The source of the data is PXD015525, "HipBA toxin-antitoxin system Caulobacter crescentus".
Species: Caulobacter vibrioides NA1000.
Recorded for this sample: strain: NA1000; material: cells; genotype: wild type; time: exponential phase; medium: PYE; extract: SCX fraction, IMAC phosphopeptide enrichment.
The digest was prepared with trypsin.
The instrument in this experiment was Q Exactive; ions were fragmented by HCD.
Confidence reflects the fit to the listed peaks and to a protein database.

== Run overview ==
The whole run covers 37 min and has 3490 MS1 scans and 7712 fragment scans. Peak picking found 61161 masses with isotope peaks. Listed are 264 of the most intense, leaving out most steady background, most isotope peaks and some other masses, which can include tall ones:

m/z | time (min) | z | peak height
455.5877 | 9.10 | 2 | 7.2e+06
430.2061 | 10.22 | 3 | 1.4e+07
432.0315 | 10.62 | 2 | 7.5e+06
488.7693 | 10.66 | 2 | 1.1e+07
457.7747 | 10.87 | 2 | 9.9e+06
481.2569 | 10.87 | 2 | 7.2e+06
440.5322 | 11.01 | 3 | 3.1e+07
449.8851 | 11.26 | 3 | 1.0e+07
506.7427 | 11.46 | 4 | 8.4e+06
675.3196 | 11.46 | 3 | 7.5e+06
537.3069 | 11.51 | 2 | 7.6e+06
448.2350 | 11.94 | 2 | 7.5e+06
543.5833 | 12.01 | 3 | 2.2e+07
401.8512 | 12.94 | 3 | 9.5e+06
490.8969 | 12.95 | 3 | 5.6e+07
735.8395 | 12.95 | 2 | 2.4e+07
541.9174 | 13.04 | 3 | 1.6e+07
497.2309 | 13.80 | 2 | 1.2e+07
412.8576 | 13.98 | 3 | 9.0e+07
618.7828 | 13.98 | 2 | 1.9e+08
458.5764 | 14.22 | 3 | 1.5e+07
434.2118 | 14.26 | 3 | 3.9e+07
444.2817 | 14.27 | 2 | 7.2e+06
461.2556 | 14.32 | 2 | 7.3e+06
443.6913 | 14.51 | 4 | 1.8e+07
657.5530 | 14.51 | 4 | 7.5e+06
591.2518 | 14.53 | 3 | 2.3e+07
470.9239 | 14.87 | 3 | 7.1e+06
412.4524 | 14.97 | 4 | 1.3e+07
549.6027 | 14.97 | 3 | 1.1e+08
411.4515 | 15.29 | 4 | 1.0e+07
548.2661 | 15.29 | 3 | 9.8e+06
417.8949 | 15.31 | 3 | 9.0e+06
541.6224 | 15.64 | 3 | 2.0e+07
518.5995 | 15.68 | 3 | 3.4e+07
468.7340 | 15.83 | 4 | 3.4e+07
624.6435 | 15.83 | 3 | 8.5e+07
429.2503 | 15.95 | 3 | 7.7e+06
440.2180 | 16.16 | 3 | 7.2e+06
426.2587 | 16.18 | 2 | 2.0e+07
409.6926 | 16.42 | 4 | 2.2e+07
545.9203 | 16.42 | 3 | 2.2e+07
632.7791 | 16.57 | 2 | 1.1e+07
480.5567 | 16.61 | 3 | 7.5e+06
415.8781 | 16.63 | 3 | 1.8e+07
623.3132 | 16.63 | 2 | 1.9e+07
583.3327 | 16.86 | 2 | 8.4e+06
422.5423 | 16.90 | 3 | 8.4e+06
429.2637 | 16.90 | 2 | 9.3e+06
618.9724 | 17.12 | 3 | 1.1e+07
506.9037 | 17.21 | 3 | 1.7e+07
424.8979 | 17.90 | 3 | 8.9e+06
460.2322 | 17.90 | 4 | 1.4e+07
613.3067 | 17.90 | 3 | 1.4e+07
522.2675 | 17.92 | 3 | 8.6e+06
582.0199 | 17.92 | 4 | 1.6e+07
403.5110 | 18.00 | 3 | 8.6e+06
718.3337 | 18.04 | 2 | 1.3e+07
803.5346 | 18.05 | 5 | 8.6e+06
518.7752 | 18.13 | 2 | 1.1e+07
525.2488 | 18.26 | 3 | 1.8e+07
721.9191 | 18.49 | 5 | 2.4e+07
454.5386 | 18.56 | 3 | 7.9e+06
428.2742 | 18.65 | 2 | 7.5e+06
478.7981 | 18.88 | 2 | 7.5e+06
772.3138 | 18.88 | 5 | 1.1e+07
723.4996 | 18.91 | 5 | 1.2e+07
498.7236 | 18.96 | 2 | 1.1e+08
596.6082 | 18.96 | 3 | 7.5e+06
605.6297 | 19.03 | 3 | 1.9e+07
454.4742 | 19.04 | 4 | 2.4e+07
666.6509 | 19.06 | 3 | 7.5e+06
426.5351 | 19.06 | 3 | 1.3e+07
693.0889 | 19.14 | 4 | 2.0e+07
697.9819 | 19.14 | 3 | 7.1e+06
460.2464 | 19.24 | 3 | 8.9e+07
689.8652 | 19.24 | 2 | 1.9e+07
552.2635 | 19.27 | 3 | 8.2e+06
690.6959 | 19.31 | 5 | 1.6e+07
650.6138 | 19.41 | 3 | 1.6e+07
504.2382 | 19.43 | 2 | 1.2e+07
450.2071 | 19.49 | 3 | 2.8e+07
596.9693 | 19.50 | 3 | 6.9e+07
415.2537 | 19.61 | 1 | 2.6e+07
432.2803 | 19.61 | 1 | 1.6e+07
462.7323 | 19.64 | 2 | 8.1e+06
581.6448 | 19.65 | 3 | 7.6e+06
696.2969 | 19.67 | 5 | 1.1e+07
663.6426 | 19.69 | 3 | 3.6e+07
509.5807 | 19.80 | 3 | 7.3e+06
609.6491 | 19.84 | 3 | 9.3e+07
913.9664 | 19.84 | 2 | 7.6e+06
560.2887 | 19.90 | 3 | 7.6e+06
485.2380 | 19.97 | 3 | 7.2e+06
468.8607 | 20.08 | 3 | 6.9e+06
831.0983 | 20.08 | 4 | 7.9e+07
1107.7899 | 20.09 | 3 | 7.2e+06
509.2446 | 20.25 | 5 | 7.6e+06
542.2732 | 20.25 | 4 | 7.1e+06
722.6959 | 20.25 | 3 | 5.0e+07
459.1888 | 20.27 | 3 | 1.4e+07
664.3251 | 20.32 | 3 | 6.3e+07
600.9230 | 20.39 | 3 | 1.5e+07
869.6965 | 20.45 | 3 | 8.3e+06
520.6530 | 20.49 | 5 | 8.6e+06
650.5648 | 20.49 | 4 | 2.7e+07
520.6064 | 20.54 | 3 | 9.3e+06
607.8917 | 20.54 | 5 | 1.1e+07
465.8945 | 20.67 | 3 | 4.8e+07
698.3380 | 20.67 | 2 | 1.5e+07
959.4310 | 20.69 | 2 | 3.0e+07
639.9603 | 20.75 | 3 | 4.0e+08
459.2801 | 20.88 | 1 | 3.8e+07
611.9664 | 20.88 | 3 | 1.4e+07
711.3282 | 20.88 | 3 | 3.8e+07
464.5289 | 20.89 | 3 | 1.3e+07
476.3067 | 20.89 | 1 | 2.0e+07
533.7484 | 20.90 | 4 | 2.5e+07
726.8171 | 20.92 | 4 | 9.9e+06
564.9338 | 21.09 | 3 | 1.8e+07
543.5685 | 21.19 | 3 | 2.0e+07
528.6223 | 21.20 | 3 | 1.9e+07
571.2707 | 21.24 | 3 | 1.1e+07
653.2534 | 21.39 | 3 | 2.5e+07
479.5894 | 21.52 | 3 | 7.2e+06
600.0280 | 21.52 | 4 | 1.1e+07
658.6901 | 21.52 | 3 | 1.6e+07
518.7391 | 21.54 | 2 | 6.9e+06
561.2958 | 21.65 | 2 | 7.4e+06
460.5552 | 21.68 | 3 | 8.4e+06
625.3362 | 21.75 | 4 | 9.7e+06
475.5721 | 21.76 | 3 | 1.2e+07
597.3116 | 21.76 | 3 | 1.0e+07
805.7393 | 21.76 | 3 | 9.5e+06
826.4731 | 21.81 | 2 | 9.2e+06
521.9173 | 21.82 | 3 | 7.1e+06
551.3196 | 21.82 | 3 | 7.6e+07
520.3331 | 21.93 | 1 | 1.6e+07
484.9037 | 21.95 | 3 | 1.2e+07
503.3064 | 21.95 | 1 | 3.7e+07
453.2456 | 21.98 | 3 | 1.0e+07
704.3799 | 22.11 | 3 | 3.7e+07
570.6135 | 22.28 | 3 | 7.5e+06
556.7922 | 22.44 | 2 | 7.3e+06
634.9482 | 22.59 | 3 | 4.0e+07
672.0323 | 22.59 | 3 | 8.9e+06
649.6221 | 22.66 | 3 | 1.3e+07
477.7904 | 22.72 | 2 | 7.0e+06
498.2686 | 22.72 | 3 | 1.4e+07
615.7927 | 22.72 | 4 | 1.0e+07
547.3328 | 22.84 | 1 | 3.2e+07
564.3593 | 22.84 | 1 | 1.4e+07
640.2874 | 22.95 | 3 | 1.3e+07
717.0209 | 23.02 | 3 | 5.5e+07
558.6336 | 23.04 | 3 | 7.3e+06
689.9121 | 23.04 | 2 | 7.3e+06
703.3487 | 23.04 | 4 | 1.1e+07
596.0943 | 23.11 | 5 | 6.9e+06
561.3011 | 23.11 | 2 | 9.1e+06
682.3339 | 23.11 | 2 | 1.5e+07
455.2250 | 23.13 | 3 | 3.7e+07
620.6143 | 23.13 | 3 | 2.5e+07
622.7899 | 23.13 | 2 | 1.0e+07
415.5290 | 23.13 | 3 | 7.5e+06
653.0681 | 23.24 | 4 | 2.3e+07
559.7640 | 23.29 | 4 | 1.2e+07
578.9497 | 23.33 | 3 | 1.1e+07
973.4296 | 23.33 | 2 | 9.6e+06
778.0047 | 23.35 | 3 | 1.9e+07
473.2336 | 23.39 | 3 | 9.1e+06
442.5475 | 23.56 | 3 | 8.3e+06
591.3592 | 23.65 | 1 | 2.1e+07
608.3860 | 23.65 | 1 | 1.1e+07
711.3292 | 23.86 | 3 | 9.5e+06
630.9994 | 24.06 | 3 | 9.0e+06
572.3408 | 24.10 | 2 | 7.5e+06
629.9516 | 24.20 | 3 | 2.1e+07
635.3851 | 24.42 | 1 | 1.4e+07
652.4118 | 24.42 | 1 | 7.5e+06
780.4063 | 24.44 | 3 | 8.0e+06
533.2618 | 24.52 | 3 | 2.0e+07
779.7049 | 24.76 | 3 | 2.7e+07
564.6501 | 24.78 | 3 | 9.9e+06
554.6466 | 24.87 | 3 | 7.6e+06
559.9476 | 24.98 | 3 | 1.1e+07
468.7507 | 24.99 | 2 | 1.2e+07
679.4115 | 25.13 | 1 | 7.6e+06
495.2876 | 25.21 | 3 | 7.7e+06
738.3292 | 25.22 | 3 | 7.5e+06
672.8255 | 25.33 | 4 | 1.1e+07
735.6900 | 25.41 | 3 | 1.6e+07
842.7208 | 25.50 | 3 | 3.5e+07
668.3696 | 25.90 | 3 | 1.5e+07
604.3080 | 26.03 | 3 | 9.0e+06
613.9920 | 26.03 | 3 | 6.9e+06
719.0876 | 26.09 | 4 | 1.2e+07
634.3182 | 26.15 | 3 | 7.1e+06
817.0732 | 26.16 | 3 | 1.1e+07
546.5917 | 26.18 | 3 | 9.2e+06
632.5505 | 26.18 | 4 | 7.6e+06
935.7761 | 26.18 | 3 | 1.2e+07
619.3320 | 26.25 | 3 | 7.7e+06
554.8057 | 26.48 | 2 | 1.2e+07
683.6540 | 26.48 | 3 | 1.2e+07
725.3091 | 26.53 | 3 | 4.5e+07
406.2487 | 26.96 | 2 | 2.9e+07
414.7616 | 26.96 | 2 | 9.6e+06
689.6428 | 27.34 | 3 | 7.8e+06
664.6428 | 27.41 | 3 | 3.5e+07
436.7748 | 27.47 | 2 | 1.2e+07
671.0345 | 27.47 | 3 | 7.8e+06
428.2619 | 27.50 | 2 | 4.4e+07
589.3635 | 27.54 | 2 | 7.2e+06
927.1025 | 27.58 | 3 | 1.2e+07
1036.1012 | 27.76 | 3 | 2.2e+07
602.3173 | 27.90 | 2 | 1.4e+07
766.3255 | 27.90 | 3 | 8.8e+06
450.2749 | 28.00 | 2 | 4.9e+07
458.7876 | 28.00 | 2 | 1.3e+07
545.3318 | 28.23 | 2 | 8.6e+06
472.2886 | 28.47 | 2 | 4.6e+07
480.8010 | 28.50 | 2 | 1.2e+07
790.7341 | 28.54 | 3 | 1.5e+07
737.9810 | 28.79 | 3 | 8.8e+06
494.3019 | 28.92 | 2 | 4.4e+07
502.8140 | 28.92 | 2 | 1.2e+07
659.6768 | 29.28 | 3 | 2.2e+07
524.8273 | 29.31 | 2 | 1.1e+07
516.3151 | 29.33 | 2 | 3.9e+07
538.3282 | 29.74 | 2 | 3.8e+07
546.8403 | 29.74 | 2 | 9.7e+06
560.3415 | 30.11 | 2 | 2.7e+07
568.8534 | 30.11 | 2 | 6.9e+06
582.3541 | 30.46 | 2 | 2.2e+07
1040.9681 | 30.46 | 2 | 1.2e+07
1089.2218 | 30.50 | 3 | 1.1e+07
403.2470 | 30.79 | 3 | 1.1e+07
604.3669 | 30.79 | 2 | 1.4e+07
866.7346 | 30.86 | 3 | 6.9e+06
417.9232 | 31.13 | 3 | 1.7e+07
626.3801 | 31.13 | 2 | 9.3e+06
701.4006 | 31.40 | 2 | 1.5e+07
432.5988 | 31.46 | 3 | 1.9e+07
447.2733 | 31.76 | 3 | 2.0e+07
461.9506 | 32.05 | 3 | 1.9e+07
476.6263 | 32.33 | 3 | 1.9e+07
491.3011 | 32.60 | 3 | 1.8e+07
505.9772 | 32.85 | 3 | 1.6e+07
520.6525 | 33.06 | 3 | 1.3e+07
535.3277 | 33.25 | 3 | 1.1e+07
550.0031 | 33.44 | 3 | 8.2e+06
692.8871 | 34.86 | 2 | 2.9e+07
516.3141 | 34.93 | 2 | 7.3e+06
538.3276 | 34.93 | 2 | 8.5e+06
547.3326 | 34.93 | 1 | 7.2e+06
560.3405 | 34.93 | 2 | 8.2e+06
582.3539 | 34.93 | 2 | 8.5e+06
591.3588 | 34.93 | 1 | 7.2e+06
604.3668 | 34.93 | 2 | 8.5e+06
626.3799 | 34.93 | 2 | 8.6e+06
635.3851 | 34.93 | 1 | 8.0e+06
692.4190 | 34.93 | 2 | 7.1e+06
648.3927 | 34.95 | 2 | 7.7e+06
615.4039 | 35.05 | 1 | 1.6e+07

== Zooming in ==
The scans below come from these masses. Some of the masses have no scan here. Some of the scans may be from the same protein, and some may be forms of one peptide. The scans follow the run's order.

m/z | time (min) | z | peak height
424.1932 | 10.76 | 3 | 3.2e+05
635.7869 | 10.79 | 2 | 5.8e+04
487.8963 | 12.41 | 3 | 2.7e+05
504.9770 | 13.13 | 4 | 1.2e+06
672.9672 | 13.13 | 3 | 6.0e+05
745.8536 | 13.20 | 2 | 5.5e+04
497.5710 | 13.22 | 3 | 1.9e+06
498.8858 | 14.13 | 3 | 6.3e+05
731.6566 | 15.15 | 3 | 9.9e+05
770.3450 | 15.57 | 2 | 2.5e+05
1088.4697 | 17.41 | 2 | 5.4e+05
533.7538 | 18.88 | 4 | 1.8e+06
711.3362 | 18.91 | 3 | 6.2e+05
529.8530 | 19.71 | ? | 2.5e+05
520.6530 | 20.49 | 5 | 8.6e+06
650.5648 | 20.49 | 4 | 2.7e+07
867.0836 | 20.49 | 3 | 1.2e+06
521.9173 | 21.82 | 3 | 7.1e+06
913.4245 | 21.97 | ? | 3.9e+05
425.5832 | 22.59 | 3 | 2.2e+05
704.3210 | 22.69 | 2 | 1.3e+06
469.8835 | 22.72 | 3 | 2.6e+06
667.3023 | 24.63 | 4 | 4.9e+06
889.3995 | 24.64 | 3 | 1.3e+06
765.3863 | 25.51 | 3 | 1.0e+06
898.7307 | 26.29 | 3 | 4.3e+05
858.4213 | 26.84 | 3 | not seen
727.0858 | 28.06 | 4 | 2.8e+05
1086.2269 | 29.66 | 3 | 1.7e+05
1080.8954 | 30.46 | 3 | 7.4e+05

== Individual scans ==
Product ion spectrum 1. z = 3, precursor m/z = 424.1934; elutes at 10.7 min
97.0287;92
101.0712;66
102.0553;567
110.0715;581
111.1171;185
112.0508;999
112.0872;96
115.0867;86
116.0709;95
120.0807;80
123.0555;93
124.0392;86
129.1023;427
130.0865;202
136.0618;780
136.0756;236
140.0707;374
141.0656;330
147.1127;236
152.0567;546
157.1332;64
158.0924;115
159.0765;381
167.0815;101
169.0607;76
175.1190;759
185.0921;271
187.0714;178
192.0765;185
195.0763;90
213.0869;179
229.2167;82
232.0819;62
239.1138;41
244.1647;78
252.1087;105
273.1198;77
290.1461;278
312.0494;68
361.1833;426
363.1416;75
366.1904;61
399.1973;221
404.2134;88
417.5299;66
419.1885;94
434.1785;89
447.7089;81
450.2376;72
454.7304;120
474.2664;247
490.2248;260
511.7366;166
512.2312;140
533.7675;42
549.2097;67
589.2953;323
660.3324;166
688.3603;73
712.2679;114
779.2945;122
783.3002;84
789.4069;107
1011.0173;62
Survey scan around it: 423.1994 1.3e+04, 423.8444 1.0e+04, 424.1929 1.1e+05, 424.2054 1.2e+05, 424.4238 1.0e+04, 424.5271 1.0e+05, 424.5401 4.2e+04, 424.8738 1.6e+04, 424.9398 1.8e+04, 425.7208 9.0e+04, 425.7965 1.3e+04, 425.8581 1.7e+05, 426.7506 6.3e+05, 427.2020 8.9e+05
Match: ETENHADLADR (99%)
Source protein: RNA polymerase-binding transcription factor DksA (dksA, B8H0C0)
Assigned peaks:
175.1190 → y1
110.0715 → imm H
102.0553 → a1
361.1833 → y3
589.2953 → y5
290.1461 → y2
474.2664 → y4
399.1973 → y7++
213.0869 → b2-H2O
511.7366 → y9-H2O++
660.3324 → y6
512.2312 → y9-NH3++
779.2945 → b7-H2O
158.0924 → y1-NH3
112.0872 → imm R-NH3
447.7089 → y8-NH3++
273.1198 → y2-NH3
Probably mixed in: GEGTHTVVAEDR (3+), giving b2 187.0714, y3 419.1885, y4 490.2248, y6 688.3603, y7 789.4069

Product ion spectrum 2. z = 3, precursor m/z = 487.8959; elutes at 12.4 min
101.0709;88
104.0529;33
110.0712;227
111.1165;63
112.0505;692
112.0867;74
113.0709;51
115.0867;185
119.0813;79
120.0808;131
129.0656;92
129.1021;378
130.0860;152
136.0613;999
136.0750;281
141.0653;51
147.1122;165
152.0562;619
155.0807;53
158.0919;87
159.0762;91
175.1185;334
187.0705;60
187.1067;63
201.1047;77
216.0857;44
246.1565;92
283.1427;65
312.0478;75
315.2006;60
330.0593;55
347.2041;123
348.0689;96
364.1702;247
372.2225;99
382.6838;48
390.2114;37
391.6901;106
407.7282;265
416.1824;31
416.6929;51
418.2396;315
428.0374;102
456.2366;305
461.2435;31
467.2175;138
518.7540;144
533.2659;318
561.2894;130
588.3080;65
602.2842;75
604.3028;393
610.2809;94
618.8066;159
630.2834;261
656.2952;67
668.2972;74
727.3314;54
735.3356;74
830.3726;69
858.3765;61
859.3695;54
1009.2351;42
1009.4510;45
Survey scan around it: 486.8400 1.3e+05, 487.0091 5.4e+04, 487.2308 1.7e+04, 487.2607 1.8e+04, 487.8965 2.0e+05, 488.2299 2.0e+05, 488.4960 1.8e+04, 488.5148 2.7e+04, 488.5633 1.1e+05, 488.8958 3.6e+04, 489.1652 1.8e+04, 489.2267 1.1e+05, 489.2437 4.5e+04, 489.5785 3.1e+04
Match: AGERSEPMADATAR (99%)
Source protein: N-succinylglutamate 5-semialdehyde dehydrogenase 1 (astD1, Q9AAL5)
Assigned peaks:
604.3028 → y6
175.1185 → y1
533.2659 → y5
418.2396 → y4
630.2834 → b6
364.1702 → b7++
347.2041 → y3
129.0656 → b2
246.1565 → y2
101.0709 → a2
158.0919 → y1-NH3
602.2842 → a6
735.3356 → y7
112.0867 → imm R-NH3
858.3765 → b8
727.3314 → b7
104.0529 → imm M

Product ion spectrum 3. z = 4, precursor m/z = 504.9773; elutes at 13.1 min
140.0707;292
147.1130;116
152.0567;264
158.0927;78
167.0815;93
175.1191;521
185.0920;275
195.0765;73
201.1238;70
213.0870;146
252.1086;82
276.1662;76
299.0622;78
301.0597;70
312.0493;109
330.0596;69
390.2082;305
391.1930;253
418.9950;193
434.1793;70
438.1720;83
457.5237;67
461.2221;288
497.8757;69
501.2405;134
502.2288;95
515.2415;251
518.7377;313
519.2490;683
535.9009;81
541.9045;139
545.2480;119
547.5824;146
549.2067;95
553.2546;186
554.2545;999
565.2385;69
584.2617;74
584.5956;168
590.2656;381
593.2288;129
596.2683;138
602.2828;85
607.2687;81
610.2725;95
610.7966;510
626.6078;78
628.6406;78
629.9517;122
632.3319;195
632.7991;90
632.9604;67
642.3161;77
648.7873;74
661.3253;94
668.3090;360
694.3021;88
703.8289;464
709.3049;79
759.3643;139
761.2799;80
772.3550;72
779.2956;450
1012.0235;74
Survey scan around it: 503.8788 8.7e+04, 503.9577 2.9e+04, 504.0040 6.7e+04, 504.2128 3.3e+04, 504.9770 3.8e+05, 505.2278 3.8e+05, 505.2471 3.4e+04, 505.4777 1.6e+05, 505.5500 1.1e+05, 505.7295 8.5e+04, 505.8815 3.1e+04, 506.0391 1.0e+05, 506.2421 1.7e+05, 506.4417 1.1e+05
Match: ETENHADLADRASSETDR (99%)
Source protein: RNA polymerase-binding transcription factor DksA (dksA, B8H0C0)
Assigned peaks:
554.2545 → y10++
175.1191 → y1
610.7966 → y11++
703.8289 → y13++
779.2956 → b7-H2O
668.3090 → y12++
518.7377 → y9++
461.2221 → y8++
391.1930 → y3
515.2415 → y14+++
553.2546 → y15+++
213.0870 → b2-H2O
596.2683 → y16+++
593.2288 → b5-H2O
629.9517 → y17+++
545.2480 → y10-H2O++
502.2288 → y4-H2O
694.3021 → y6
602.2828 → y11-NH3++
438.1720 → internal NHAD
252.1086 → y4-NH3++
607.2687 → y5
158.0927 → y1-NH3
772.3550 → y14++

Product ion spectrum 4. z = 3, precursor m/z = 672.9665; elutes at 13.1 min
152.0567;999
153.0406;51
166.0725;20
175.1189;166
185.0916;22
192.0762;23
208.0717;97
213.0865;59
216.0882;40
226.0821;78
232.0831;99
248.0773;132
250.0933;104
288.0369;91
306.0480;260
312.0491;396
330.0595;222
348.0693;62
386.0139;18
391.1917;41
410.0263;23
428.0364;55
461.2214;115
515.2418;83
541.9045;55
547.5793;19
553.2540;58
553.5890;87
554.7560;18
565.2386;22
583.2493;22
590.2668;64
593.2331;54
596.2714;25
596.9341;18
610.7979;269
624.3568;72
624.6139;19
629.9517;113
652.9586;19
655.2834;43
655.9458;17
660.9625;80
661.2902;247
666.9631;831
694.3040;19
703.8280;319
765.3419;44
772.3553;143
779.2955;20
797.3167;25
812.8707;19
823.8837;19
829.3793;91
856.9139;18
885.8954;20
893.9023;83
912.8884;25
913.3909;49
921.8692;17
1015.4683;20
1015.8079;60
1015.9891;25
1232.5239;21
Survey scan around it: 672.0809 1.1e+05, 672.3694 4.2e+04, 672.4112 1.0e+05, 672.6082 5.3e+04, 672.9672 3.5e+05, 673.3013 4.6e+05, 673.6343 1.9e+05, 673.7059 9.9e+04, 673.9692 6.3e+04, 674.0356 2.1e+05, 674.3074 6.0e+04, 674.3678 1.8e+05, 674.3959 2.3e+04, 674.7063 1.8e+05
The same neutral mass as scan 3, in a different charge state and at about the same time. Shared peaks include scan 3's y6, y8++, y11++, y13++, y14++, y15+++, y16+++ and y17+++.
Match: ETENHADLADRASSETDR (99%)
Source protein: RNA polymerase-binding transcription factor DksA (dksA, B8H0C0)
Assigned peaks:
666.9631 → prec-H2O+++
703.8280 → y13++
610.7979 → y11++
175.1189 → y1
772.3553 → y14++
461.2214 → y8++
629.9517 → y17+++
829.3793 → y15++
553.5890 → y15+++ isotope
893.9023 → y16++
213.0865 → b2-H2O
553.2540 → y15+++
593.2331 → b5-H2O
913.3909 → b17-NH3++
765.3419 → y7
391.1917 → y3
596.2714 → y16+++
797.3167 → b7
912.8884 → b17-H2O++
779.2955 → b7-H2O
694.3040 → y6

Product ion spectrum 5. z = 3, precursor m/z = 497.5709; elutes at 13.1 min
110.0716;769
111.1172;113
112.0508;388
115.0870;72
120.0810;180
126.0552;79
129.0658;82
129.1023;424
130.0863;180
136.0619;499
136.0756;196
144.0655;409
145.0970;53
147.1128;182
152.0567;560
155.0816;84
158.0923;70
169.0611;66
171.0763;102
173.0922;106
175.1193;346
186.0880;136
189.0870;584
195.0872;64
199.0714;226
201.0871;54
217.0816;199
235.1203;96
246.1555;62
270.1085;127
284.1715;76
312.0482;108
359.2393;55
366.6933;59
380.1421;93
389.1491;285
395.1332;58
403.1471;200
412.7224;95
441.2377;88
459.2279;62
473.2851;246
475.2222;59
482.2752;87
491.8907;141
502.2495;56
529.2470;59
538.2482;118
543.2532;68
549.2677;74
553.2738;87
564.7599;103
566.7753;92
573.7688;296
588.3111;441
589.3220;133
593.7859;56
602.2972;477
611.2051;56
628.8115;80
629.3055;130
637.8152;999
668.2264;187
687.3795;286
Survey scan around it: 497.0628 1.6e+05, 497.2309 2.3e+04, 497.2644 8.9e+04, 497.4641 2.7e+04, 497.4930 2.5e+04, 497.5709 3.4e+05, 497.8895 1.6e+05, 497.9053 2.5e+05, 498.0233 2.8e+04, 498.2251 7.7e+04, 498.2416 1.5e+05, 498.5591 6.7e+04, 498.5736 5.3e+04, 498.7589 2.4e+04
Match: DTAAERDWQRDK (99%)
Source protein: SsrA-binding protein (smpB, B8H482)
Assigned peaks:
637.8152 → y10++
189.0870 → a2
602.2972 → y9++
129.1023 → y1-H2O
199.0714 → b2-H2O
217.0816 → b2
147.1128 → y1
130.0863 → y1-NH3
491.8907 → prec-NH3+++
629.3055 → y10-NH3++
270.1085 → b3-H2O
566.7753 → y8++
628.8115 → y10-H2O++
459.2279 → y11+++
366.6933 → y5++
593.7859 → y9-NH3++

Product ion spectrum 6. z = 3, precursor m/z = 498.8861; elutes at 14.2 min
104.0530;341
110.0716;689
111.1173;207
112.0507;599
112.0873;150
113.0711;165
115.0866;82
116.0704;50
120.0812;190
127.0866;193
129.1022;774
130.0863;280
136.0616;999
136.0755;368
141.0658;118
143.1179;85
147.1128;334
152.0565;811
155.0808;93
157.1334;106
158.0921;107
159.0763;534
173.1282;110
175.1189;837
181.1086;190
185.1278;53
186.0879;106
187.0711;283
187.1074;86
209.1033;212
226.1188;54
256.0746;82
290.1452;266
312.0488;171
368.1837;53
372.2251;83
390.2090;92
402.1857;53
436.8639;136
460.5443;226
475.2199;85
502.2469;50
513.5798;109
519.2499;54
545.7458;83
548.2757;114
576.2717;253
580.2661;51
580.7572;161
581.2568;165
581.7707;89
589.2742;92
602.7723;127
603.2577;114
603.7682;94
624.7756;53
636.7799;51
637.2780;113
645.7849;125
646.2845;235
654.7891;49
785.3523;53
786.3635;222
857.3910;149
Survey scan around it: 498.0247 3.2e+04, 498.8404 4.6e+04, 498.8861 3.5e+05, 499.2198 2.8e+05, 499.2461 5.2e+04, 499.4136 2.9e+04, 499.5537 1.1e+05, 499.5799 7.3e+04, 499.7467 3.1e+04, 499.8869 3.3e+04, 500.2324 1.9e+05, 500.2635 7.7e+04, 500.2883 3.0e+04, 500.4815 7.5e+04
Match: DAMAEEMRRDDR (90%)
Source protein: Pyruvate dehydrogenase E1 component subunit beta (CCNA_01800, A0A0H3C950)
Assigned peaks:
175.1189 → y1
159.0763 → a2
104.0530 → imm M
187.0711 → b2
290.1452 → y2
646.2845 → y10-NH3++
460.5443 → y11+++
581.2568 → y9-NH3++ isotope
580.7572 → y9-NH3++
112.0873 → imm R-NH3
436.8639 → y10+++
645.7849 → y10-H2O++
603.2577 → b10++
158.0921 → y1-NH3
589.2742 → y9++
545.7458 → b9++
580.2661 → y9-H2O++
654.7891 → y10++

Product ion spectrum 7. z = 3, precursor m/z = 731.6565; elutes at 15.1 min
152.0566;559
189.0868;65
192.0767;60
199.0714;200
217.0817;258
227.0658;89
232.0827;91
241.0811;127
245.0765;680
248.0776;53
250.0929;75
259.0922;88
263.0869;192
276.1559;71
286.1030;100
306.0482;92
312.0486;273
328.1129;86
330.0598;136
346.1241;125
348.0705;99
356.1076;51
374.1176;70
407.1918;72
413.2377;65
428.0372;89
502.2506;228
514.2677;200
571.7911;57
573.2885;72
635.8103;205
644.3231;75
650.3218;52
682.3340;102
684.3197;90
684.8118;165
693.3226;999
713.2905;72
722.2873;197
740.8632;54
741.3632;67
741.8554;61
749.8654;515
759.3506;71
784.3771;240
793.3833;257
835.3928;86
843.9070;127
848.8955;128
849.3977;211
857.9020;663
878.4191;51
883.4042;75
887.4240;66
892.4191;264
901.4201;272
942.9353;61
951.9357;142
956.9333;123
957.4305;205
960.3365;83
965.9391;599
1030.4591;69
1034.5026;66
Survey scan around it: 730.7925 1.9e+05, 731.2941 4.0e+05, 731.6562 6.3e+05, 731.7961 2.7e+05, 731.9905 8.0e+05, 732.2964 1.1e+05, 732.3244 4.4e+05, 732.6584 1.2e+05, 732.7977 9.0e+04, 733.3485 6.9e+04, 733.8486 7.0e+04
Match: QRAARLESDNEDLSESEED (99%)
Source protein: Ribosome maturation factor RimP (rimP, B8GX01)
Assigned peaks:
693.3226 → b12++
245.0765 → y2-H2O
857.9020 → b15++
965.9391 → b17++
749.8654 → b13++
901.4201 → b16++
892.4191 → b16-H2O++
217.0817 → internal ES
793.3833 → b14++
784.3771 → b14-H2O++
849.3977 → b15-H2O++ isotope
635.8103 → b11++
957.4305 → b17-NH3++
514.2677 → b9++
199.0714 → internal ES-H2O
263.0869 → y2
684.8118 → b12-NH3++
848.8955 → b15-H2O++
241.0811 → internal EE-H2O
346.1241 → internal ESE
956.9333 → b17-H2O++
684.3197 → b12-H2O++
259.0922 → internal EE
328.1129 → internal ESE-H2O
374.1176 → y3-H2O
1030.4591 → b18++
741.3632 → b13-H2O++ isotope
189.0868 → internal ES-CO
413.2377 → b7++
740.8632 → b13-H2O++

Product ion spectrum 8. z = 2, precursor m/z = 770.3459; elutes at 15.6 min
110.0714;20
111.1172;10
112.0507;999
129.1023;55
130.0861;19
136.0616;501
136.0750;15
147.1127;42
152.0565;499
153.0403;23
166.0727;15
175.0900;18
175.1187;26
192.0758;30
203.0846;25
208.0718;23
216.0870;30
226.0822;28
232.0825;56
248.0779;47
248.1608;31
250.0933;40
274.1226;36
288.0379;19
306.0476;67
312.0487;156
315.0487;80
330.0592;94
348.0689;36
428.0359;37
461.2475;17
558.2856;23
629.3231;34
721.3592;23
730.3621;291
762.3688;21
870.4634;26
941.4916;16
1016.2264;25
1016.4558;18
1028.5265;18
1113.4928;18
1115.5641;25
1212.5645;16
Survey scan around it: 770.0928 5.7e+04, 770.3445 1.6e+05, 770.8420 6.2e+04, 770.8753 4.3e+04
Match: CVAAS[Phospho]SAHSGELVTK (85%); CVAASS[Phospho]AHSGELVTK (5%)
Localization is not certain.
Source protein: Stalk cross-band protein StpD (stpD, A0A0H3C9Z9)
Assigned peaks (best match):
129.1023 → y1-H2O
147.1127 → y1
274.1226 → b3
248.1608 → y2
870.4634 → y8
203.0846 → b2
721.3592 → prec-H3PO4++
110.0714 → imm H
130.0861 → y1-NH3
1028.5265 → y10
175.0900 → a2
941.4916 → y9

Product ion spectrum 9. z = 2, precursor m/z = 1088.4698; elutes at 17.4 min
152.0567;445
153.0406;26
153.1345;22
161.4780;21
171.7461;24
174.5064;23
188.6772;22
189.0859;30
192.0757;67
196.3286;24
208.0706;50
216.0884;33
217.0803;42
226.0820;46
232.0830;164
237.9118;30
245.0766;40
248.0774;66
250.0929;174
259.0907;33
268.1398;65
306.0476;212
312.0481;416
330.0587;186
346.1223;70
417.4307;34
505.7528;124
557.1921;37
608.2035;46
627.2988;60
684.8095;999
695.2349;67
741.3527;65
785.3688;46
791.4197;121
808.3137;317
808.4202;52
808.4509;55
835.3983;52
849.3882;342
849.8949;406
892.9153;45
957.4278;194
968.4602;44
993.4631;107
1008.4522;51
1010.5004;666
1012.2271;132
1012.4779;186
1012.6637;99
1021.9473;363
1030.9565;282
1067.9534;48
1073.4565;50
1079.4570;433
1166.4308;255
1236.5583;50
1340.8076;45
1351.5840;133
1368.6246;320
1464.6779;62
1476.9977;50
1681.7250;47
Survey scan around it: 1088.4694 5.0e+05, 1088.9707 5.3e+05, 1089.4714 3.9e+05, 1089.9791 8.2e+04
Compared with scan 7, the neutral mass is about 17.02 Da lighter. Shifted by that mass, divided by the ion's charge: that scan's b9++ to 505.7528, b11++ to 627.2988, b12++ to 684.8095, b13++ to 741.3527, b15++ to 849.3882.
Match: [Gln->pyro-Glu]-QRAARLESDNEDLSESEED (99%)
Source protein: Ribosome maturation factor RimP (rimP, B8GX01)
Assigned peaks:
684.8095 → b12++
1010.5004 → b9
1079.4570 → prec-H2O++
849.8949 → b15++ isotope
1021.9473 → b18++
849.3882 → b15++
808.3137 → y7
1166.4308 → y10
957.4278 → b17++
1351.5840 → b12-NH3
505.7528 → b9++
791.4197 → b7-NH3
346.1223 → internal ESE
695.2349 → y6
268.1398 → b2
741.3527 → b13++
1464.6779 → b13-NH3
627.2988 → b11++
1236.5583 → b11-NH3
608.2035 → y5
217.0803 → internal ES
245.0766 → y2-H2O
259.0907 → internal EE
189.0859 → internal ES-CO

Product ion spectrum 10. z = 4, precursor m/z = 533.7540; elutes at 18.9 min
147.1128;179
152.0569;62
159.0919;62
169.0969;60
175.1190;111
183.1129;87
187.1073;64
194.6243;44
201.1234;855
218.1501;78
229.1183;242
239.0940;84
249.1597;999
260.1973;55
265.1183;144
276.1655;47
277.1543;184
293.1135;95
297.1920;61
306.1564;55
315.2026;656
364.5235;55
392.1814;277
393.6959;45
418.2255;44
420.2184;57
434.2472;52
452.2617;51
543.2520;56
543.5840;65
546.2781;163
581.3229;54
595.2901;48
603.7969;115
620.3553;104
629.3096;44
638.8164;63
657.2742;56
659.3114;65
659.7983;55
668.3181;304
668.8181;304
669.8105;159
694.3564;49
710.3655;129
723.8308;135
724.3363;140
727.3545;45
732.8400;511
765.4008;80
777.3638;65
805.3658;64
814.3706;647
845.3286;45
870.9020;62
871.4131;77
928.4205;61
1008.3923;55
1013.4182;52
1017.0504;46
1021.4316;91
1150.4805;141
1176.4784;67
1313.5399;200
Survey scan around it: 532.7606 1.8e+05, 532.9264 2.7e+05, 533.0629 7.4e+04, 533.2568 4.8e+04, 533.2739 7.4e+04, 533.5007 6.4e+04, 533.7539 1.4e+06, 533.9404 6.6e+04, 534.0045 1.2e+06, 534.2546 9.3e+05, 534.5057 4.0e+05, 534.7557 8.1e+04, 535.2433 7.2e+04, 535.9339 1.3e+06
Match: YLDLYEEDGREEPAHPAK (99%)
Source protein: DUF2199 domain-containing protein (CCNA_03290, A0A0H3CBZ4)
Assigned peaks:
249.1597 → a2
201.1234 → y2-NH3
315.2026 → y3
814.3706 → y14++
732.8400 → y13++
392.1814 → b3
229.1183 → internal LD
277.1543 → b2
147.1128 → y1
546.2781 → y10++
265.1183 → internal YE-CO
724.3363 → y13-H2O++ isotope
723.8308 → y13-H2O++
603.7969 → y11++
620.3553 → y6
293.1135 → internal YE
218.1501 → y2
543.5840 → y14+++ isotope
659.3114 → y12-H2O++
928.4205 → y16++
297.1920 → y3-H2O
169.0969 → internal PA
543.2520 → y14+++
659.7983 → y12-NH3++
306.1564 → internal PAH
364.5235 → y10+++
452.2617 → y4

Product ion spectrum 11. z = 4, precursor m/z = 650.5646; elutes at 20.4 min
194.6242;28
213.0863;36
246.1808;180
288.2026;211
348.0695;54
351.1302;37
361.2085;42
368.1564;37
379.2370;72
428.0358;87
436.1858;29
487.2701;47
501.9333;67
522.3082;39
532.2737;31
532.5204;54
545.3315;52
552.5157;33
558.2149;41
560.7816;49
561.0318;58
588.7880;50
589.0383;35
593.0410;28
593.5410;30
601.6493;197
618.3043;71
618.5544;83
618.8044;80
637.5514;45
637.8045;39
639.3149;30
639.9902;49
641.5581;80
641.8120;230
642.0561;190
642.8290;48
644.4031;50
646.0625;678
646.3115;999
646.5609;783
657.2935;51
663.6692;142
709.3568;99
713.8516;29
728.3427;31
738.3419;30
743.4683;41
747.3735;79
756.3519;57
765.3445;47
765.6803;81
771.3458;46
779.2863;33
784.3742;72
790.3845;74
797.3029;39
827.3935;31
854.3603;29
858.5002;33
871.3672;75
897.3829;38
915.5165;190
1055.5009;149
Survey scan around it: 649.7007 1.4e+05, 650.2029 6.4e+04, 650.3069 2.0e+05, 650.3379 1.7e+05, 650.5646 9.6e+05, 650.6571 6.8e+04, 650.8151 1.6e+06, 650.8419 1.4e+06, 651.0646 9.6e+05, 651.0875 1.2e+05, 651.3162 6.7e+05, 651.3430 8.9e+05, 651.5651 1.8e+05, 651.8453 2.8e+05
Relative to scan 3, the neutral mass is about 582.35 Da heavier. Moved by the same mass, divided by the ion's charge: that scan's y14+++ to 709.3568 (y19+++ here), y15+++ to 747.3735 (y20+++ here), y16+++ to 790.3845 (y21+++ here).
Match: ETENHADLADRASSETDRALELR (99%)
Source protein: RNA polymerase-binding transcription factor DksA (dksA, B8H0C0)
Assigned peaks:
646.3115 → prec-NH3++++
646.5609 → prec-NH3++++ isotope
646.0625 → prec-H2O++++
288.2026 → y2
601.6493 → y16+++
663.6692 → y18+++
709.3568 → y19+++
618.5544 → y22++++ isotope
618.8044 → y22++++ 2nd isotope
747.3735 → y20+++
790.3845 → y21+++
379.2370 → y6++
618.3043 → y22++++
501.9333 → y13+++
561.0318 → y20++++ isotope
560.7816 → y20++++
639.9902 → y17+++
487.2701 → y8++
771.3458 → b21+++
797.3029 → b7
213.0863 → b2-H2O
779.2863 → b7-H2O
728.3427 → b20+++
593.0410 → y21++++

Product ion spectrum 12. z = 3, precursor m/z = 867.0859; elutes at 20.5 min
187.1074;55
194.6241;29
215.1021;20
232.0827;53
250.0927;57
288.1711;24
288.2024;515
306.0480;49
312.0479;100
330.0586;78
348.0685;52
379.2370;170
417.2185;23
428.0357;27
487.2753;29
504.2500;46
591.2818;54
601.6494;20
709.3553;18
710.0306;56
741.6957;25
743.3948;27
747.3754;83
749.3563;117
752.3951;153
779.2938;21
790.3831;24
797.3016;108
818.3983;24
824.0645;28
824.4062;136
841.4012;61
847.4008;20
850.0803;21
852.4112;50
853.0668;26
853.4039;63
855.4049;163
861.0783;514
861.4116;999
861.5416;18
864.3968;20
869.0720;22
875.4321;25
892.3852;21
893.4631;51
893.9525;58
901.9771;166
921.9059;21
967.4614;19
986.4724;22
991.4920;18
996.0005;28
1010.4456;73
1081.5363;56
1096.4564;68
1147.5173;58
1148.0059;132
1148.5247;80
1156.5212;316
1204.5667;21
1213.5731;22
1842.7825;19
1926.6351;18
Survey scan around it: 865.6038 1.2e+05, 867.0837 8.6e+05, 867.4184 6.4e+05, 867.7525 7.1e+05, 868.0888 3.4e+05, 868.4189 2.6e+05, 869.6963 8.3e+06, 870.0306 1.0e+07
The same neutral mass as scan 11, in a different charge state and at about the same time. Shared peaks include scan 11's b7, y2, y6++, y8++, y20+++ and y21+++.
Match: ETENHADLADRASSETDRALELR (60%)
Source protein: RNA polymerase-binding transcription factor DksA (dksA, B8H0C0), if the peptide is right
Assigned peaks:
861.4116 → prec-NH3+++
288.2024 → y2
861.0783 → prec-H2O+++
1156.5212 → b21++
379.2370 → y6++
901.9771 → y16++
752.3951 → y13++
1148.0059 → b21-NH3++
797.3016 → b7
747.3754 → y20+++
1096.4564 → b10
1147.5173 → b21-H2O++
893.4631 → y16-NH3++
487.2753 → y8++
824.0645 → y22+++
743.3948 → y13-H2O++
790.3831 → y21+++
779.2938 → b7-H2O
1204.5667 → b22-NH3++
892.3852 → b8-H2O
1842.7825 → b17

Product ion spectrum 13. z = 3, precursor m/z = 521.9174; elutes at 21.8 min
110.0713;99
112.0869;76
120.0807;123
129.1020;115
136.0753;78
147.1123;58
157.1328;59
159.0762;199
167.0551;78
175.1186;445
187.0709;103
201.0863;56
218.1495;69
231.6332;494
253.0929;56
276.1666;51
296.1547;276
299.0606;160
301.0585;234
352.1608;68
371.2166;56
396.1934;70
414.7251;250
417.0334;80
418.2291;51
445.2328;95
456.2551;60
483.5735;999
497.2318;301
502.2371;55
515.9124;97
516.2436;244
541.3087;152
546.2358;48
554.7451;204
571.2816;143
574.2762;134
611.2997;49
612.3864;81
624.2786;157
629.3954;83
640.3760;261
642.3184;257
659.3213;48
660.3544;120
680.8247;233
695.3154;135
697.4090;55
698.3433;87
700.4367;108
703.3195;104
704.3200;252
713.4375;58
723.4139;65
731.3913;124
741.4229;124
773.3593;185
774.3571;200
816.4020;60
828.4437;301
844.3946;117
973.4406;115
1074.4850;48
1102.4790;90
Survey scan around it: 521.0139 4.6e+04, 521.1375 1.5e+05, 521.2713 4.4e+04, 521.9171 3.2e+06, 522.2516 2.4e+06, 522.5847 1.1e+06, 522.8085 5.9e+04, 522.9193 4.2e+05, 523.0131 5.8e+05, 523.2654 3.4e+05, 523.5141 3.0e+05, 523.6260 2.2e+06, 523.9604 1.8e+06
Match: DALRDAMAEEMRR (99%)
Source protein: Pyruvate dehydrogenase E1 component subunit beta (CCNA_01800, A0A0H3C950)
Assigned peaks:
483.5735 → y12+++
231.6332 → y3++
175.1186 → y1
497.2318 → y8++
296.1547 → y4++
642.3184 → b6
516.2436 → prec-NH3+++
680.8247 → y11-NH3++
554.7451 → y9++
774.3571 → y6-NH3
159.0762 → a2
773.3593 → b7
624.2786 → y10-NH3++
571.2816 → b5
695.3154 → b12++
574.2762 → y4-NH3
844.3946 → b8
973.4406 → b9
703.3195 → y5-NH3
187.0709 → b2
515.9124 → prec-H2O+++
445.2328 → y3-NH3
1102.4790 → b10
112.0869 → imm R-NH3
396.1934 → y6++
352.1608 → y5-NH3++
816.4020 → a8
456.2551 → b4
201.0863 → internal AE
1074.4850 → a10
546.2358 → y9-NH3++

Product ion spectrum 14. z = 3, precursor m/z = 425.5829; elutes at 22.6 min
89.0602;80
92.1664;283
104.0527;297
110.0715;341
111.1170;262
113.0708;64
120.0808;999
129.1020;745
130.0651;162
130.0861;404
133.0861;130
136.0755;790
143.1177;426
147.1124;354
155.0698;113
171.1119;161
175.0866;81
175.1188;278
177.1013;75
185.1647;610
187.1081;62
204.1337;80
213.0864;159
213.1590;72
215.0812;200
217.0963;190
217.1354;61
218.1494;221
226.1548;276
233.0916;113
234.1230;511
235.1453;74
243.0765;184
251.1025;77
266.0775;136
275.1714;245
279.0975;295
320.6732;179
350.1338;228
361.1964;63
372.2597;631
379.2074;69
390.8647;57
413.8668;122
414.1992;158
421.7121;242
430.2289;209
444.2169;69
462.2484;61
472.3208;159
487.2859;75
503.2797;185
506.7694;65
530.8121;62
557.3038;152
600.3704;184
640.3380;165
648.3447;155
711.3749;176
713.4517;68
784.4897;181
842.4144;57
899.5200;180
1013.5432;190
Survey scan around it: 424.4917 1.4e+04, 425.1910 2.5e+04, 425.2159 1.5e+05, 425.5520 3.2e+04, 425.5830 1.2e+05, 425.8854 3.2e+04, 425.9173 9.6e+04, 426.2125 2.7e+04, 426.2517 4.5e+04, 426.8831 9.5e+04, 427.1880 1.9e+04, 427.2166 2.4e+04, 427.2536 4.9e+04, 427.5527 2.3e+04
Match: LVYDALIDPKK (99%)
Source protein: Beta-lactamase family protein (CCNA_01639, A0A0H3C9X4)
Assigned peaks:
136.0755 → imm Y
129.1020 → y1-H2O
372.2597 → y3
185.1647 → a2
130.0861 → y1-NH3
147.1124 → y1
350.1338 → internal YDA
600.3704 → y5
784.4897 → y7
899.5200 → y8
487.2859 → y4
213.1590 → b2
713.4517 → y6
Probably mixed in: NFGIMAHIDAGK (3+), giving y2 204.1337, y3 275.1714, y5 503.2797, y6 640.3380, y7 711.3749, y8 842.4144

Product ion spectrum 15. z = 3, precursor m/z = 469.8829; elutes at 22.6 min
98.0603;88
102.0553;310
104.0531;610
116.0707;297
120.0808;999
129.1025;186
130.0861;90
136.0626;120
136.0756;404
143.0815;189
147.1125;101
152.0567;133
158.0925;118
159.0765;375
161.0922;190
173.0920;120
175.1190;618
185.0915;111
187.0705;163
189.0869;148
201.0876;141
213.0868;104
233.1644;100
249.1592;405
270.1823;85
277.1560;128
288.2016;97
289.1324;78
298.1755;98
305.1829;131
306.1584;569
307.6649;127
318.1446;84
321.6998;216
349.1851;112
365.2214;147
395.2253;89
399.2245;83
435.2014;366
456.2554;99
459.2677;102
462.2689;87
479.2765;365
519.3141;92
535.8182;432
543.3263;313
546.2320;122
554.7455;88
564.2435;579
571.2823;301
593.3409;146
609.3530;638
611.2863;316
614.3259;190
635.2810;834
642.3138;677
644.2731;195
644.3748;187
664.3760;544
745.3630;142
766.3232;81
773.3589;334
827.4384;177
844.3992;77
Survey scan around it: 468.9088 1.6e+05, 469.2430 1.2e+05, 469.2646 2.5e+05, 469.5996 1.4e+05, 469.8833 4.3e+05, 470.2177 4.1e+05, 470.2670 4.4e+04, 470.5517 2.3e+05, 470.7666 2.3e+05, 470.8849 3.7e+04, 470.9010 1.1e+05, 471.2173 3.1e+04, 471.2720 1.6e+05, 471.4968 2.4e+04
Relative to scan 13, this peptide measures about 156.10 Da lighter. Shared peaks include that scan's b2, b4, b5, b6, b7, b8 and y1. Shifted by that mass, divided by the ion's charge: scan 13's y6++ to 318.1446 (y5++ here).
Match: DALRDAMAEEMR (99%)
Source protein: Pyruvate dehydrogenase E1 component subunit beta (CCNA_01800, A0A0H3C950)
Assigned peaks:
635.2810 → y5
642.3138 → b6
175.1190 → y1
104.0531 → imm M
564.2435 → y4
306.1584 → y2
159.0765 → a2
435.2014 → y3
773.3589 → b7
611.2863 → y10++
102.0553 → imm E
571.2823 → b5
614.3259 → a6
187.0705 → b2
745.3630 → a7
201.0876 → internal AE
546.2320 → y4-H2O
173.0920 → internal AE-CO
158.0925 → y1-NH3
456.2554 → b4
554.7455 → y9++
318.1446 → y5++
766.3232 → y6
289.1324 → y2-NH3
844.3992 → b8

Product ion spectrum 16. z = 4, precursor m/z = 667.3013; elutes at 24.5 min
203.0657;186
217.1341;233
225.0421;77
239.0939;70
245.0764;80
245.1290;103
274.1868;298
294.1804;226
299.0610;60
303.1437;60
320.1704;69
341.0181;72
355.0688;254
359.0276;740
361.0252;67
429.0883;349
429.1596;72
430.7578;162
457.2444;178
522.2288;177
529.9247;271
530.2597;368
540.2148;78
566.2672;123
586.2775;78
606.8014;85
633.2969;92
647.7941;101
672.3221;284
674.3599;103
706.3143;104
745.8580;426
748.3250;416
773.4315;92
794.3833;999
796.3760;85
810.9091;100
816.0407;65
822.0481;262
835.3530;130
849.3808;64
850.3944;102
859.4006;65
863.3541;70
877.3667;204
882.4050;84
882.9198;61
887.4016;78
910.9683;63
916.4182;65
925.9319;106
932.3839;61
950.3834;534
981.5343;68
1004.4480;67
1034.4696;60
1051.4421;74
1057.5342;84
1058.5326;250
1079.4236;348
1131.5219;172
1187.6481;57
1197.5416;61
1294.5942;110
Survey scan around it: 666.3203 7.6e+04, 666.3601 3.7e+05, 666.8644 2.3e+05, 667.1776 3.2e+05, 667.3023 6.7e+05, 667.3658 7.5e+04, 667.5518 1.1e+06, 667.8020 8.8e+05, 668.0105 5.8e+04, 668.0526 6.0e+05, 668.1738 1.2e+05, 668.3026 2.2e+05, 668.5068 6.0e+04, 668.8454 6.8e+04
Match: SDYRPSEDEPFMNDRQLEYFK (99%)
Source protein: RNA polymerase-binding transcription factor DksA (dksA, B8H0C0)
Assigned peaks:
794.3833 → y12++
950.3834 → b8
745.8580 → y11++
530.2597 → y12+++ isotope
1079.4236 → b9
672.3221 → y10++
529.9247 → y12+++
822.0481 → y19+++
217.1341 → internal PF-CO
294.1804 → y2
203.0657 → b2
457.2444 → y3
522.2288 → b4
835.3530 → b7
706.3143 → b6
245.1290 → internal PF
850.3944 → y13-NH3++
606.8014 → y9++
245.0764 → internal ED
540.2148 → b9++
429.1596 → internal PSED
320.1704 → internal YR
916.4182 → y14++

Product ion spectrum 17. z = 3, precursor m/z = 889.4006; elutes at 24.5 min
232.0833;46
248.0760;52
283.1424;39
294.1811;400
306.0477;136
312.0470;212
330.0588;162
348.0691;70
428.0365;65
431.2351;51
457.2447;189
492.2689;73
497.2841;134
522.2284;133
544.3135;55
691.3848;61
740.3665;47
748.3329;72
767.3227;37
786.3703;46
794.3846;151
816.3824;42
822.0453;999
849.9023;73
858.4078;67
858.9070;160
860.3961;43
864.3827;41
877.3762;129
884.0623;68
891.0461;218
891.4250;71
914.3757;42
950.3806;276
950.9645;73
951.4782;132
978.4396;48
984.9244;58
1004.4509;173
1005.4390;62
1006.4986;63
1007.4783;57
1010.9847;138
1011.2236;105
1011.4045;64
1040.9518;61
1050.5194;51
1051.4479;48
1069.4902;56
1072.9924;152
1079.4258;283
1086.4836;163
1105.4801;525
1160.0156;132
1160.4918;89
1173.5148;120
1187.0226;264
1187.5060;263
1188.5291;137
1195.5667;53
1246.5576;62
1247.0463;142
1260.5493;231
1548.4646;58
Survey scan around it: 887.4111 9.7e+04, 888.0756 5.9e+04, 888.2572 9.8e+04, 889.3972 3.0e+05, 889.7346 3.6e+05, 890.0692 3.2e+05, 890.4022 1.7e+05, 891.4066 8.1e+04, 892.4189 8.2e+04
Same neutral mass as scan 16, at another charge and at about the same time. The peaks in common include scan 16's b4, b8, b9, y2, y3, y12++ and y19+++.
Match: SDYRPSEDEPFMNDRQLEYFK (90%)
Source protein: RNA polymerase-binding transcription factor DksA (dksA, B8H0C0)
Assigned peaks:
822.0453 → y19+++
1105.4801 → b18++
294.1811 → y2
1079.4258 → b9
950.3806 → b8
1187.0226 → b19++
1260.5493 → b20++
457.2447 → y3
858.9070 → y13++
1072.9924 → y17++
794.3846 → y12++
522.2284 → b4
492.2689 → y7++
849.9023 → y13-H2O++
1040.9518 → b17++
1195.5667 → y9-NH3

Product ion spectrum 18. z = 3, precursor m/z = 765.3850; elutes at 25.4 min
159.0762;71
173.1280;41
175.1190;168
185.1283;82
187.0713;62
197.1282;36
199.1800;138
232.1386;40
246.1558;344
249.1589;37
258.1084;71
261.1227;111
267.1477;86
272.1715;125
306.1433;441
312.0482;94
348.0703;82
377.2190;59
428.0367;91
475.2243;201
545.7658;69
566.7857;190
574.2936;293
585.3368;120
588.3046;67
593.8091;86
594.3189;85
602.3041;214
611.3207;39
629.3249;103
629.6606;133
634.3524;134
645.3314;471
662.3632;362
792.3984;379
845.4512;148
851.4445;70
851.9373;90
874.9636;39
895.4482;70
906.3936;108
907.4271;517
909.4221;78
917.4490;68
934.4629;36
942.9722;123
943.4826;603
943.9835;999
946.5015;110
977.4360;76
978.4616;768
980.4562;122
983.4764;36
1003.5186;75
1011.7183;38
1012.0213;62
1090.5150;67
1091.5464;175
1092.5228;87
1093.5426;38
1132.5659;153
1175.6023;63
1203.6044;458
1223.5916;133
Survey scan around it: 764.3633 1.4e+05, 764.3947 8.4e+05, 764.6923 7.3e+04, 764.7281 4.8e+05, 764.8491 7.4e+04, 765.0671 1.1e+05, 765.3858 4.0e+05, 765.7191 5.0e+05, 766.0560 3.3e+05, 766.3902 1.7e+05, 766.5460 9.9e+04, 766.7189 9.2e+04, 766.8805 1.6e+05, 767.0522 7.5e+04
Match: LISRDPYTGEAIADFAVNDAR (99%)
Source protein: N-succinylglutamate 5-semialdehyde dehydrogenase 1 (astD1, Q9AAL5)
Assigned peaks:
978.4616 → y9
907.4271 → y8
645.3314 → y6
1203.6044 → b11
792.3984 → y7
246.1558 → y2
574.2936 → y5
602.3041 → b11++
475.2243 → y4
566.7857 → b10++
1091.5464 → y10
175.1190 → y1
1132.5659 → b10
845.4512 → b7
199.1800 → a2
585.3368 → b5
261.1227 → internal PY
946.5015 → b8
185.1283 → internal AI
1003.5186 → b9
159.0762 → internal TG
258.1084 → internal GEA
1175.6023 → a11
187.0713 → internal GE

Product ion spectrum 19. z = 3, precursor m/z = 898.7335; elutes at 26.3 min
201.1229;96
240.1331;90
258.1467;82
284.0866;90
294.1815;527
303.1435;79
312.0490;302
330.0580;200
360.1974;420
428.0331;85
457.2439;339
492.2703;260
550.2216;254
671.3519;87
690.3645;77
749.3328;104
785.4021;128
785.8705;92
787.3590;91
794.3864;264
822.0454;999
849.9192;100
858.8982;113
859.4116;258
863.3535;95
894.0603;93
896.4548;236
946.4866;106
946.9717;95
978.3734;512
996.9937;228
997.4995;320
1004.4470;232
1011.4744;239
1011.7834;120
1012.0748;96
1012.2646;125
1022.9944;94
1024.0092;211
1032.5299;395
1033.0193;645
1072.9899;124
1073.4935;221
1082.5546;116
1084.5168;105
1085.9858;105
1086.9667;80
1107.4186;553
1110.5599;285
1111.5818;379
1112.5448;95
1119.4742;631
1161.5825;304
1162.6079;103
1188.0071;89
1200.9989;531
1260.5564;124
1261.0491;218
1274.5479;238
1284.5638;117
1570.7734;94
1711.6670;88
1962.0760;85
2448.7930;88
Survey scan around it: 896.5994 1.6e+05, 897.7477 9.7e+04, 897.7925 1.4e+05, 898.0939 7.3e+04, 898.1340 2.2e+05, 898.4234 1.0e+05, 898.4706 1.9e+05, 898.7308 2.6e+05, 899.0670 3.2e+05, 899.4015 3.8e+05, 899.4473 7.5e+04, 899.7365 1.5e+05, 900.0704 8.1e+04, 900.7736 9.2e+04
Match: none found

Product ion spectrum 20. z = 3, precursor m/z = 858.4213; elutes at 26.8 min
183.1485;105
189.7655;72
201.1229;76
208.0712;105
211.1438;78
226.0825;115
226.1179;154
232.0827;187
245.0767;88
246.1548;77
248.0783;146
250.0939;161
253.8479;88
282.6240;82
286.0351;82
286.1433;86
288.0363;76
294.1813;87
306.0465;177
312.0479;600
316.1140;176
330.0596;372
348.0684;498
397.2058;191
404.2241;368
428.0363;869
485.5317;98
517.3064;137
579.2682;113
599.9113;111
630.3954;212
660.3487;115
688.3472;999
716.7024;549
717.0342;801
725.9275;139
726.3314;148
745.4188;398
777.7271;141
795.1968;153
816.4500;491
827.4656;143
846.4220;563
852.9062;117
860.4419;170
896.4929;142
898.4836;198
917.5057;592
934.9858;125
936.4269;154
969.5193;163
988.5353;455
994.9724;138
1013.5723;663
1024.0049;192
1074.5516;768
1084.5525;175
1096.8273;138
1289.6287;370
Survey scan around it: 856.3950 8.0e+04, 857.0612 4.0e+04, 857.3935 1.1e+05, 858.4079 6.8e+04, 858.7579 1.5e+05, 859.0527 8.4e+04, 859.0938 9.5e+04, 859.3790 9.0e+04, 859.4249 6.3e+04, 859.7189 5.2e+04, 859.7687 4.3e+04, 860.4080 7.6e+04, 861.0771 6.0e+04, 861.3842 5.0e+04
Match: TLRDAMPIADEAGDEATADLLTQR (99%)
Source protein: Non-specific DNA-binding protein Dps/iron-binding ferritin-like antioxidant protein/ferroxidase (CCNA_02966, A0A0H3CBW7)
Assigned peaks:
688.3472 → b6
917.5057 → y8
816.4500 → y7
988.5353 → y9
745.4188 → y6
1289.6287 → y12
404.2241 → y3
630.3954 → y5
898.4836 → b8
397.2058 → internal PIAD
316.1140 → internal ADE
1084.5525 → b10
969.5193 → b9
517.3064 → y4
660.3487 → a6

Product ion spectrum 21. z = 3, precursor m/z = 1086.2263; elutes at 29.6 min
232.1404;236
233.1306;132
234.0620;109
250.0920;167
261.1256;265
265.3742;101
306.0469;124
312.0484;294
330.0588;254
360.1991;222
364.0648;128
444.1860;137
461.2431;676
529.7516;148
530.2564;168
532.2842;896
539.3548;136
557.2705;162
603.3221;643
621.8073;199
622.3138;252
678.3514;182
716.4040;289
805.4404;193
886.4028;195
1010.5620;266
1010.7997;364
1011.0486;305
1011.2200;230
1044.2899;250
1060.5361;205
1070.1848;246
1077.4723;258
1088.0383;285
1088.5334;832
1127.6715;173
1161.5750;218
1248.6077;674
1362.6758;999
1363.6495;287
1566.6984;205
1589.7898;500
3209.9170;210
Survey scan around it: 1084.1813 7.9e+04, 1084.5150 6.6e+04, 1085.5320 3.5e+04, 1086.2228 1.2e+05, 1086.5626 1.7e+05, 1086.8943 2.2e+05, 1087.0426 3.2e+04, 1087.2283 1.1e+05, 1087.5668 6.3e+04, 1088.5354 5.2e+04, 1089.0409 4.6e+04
Match: M[Oxidation]LNSINTNPGALLALQNLNSTNTELAATQGR (90%)
Source protein: Flagellin FljL (fljL, P18914)
Assigned peaks:
1362.6758 → y13
532.2842 → y5
461.2431 → y4
1248.6077 → y12
603.3221 → y6
1589.7898 → y15
716.4040 → y7
261.1256 → b2
232.1404 → y2
360.1991 → y3
1161.5750 → y11
1060.5361 → y10
886.4028 → b8-H2O
557.2705 → b5-H2O
444.1860 → b4-H2O
233.1306 → a2

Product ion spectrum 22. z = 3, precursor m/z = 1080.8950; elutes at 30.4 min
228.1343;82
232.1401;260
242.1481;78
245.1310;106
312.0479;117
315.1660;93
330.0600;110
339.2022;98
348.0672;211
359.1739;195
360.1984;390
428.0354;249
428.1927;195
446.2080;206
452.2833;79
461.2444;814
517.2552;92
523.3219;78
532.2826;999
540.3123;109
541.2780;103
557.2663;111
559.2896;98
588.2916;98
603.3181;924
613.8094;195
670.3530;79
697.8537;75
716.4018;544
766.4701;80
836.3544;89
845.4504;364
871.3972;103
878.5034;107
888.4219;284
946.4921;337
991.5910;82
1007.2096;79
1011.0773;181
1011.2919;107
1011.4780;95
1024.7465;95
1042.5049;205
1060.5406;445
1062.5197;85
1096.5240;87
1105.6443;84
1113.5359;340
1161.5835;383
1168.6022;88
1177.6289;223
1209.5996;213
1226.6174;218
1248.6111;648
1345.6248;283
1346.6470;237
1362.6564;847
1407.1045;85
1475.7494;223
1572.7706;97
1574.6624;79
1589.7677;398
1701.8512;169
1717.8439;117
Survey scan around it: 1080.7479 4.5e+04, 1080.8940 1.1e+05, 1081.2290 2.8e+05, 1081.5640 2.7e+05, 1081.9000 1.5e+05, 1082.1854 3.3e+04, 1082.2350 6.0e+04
Relative to scan 21, the neutral mass is about 15.99 Da lighter. The peaks in common include that scan's y4, y5, y6, y7, y10, y11, y12 and y13. Moved by the same mass: scan 21's b2 to 245.1310.
Match: MLNSINTNPGALLALQNLNSTNTELAATQGR (99%)
Source protein: Flagellin FljL (fljL, P18914)
Assigned peaks:
532.2826 → y5
603.3181 → y6
1362.6564 → y13
461.2444 → y4
1248.6111 → y12
716.4018 → y7
1060.5406 → y10
360.1984 → y3
1161.5835 → y11
845.4504 → y8
1113.5359 → b11
946.4921 → y9
888.4219 → b8
1345.6248 → y13-NH3
232.1401 → y2
1475.7494 → y14
1226.6174 → b12
1209.5996 → b12-NH3
446.2080 → b4
1042.5049 → b10
359.1739 → b3
428.1927 → b4-H2O
1717.8439 → y16
245.1310 → b2
541.2780 → b5-H2O
871.3972 → b8-NH3
339.2022 → internal PGAL
559.2896 → b5
1572.7706 → y15-NH3
315.1660 → internal LNS
1168.6022 → y23-NH3++
228.1343 → internal LN
452.2833 → internal PGALL
523.3219 → internal PGALLA
242.1481 → internal LQ

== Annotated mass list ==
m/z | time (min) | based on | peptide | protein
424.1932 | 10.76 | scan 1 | ETENHADLADR | dksA
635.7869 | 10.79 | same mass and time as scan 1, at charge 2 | ETENHADLADR | dksA
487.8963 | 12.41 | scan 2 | AGERSEPMADATAR | astD1
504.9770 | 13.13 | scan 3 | ETENHADLADRASSETDR | dksA
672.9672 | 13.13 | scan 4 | ETENHADLADRASSETDR | dksA
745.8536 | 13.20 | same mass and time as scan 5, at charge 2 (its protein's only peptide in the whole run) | DTAAERDWQRDK | smpB (rests on one peptide)
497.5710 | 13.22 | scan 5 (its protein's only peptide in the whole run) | DTAAERDWQRDK | smpB (rests on one peptide)
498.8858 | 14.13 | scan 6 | DAMAEEMRRDDR | Pyruvate dehydrogenase E1 component subunit beta (A0A0H3C950)
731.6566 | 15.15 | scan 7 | QRAARLESDNEDLSESEED | rimP
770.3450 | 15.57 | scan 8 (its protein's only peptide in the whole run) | CVAAS[Phospho]SAHSGELVTK (site uncertain) | stpD (rests on one peptide)
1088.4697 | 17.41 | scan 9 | [Gln->pyro-Glu]-QRAARLESDNEDLSESEED | rimP
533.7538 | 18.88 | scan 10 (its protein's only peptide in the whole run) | YLDLYEEDGREEPAHPAK | DUF2199 domain-containing protein (A0A0H3CBZ4) (rests on one peptide)
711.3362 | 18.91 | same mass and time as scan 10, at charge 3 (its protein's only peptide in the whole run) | YLDLYEEDGREEPAHPAK | DUF2199 domain-containing protein (A0A0H3CBZ4) (rests on one peptide)
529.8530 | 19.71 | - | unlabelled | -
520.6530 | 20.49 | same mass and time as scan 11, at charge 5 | ETENHADLADRASSETDRALELR | dksA
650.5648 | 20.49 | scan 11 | ETENHADLADRASSETDRALELR | dksA
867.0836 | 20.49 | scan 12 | ETENHADLADRASSETDRALELR (uncertain) | dksA, if the peptide is right
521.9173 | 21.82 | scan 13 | DALRDAMAEEMRR | Pyruvate dehydrogenase E1 component subunit beta (A0A0H3C950)
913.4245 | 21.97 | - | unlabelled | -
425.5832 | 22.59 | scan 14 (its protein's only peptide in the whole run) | LVYDALIDPKK | Beta-lactamase family protein (A0A0H3C9X4) (rests on one peptide)
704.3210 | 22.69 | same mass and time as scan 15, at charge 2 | DALRDAMAEEMR | Pyruvate dehydrogenase E1 component subunit beta (A0A0H3C950)
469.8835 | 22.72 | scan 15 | DALRDAMAEEMR | Pyruvate dehydrogenase E1 component subunit beta (A0A0H3C950)
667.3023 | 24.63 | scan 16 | SDYRPSEDEPFMNDRQLEYFK | dksA
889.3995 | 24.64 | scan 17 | SDYRPSEDEPFMNDRQLEYFK | dksA
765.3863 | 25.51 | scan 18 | LISRDPYTGEAIADFAVNDAR | astD1
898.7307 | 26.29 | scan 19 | unlabelled | -
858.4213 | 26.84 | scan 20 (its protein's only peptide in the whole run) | TLRDAMPIADEAGDEATADLLTQR | Non-specific DNA-binding protein Dps/iron-binding ferritin-like antioxidant protein/ferroxidase (A0A0H3CBW7) (rests on one peptide)
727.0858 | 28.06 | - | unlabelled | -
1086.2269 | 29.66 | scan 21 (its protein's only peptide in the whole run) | M[Oxidation]LNSINTNPGALLALQNLNSTNTELAATQGR | fljL (rests on one peptide)
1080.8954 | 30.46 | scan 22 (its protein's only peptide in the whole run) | MLNSINTNPGALLALQNLNSTNTELAATQGR | fljL (rests on one peptide)

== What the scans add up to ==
- Scans 1, 3, 4, 11, 16 and 17: 4 peptides of RNA polymerase-binding transcription factor DksA (dksA, B8H0C0). These scans cover residues 11-31 and 55-77 of its 142 residues. Scan 12 may belong here too.
- Scans 2 and 18: 2 peptides of N-succinylglutamate 5-semialdehyde dehydrogenase 1 (astD1, Q9AAL5). These scans cover residues 6-26 and 105-118 of its 472 residues.
- Scans 6, 13 and 15: 3 peptides of Pyruvate dehydrogenase E1 component subunit beta (CCNA_01800, A0A0H3C950). These scans cover residues 132-147 of its 450 residues.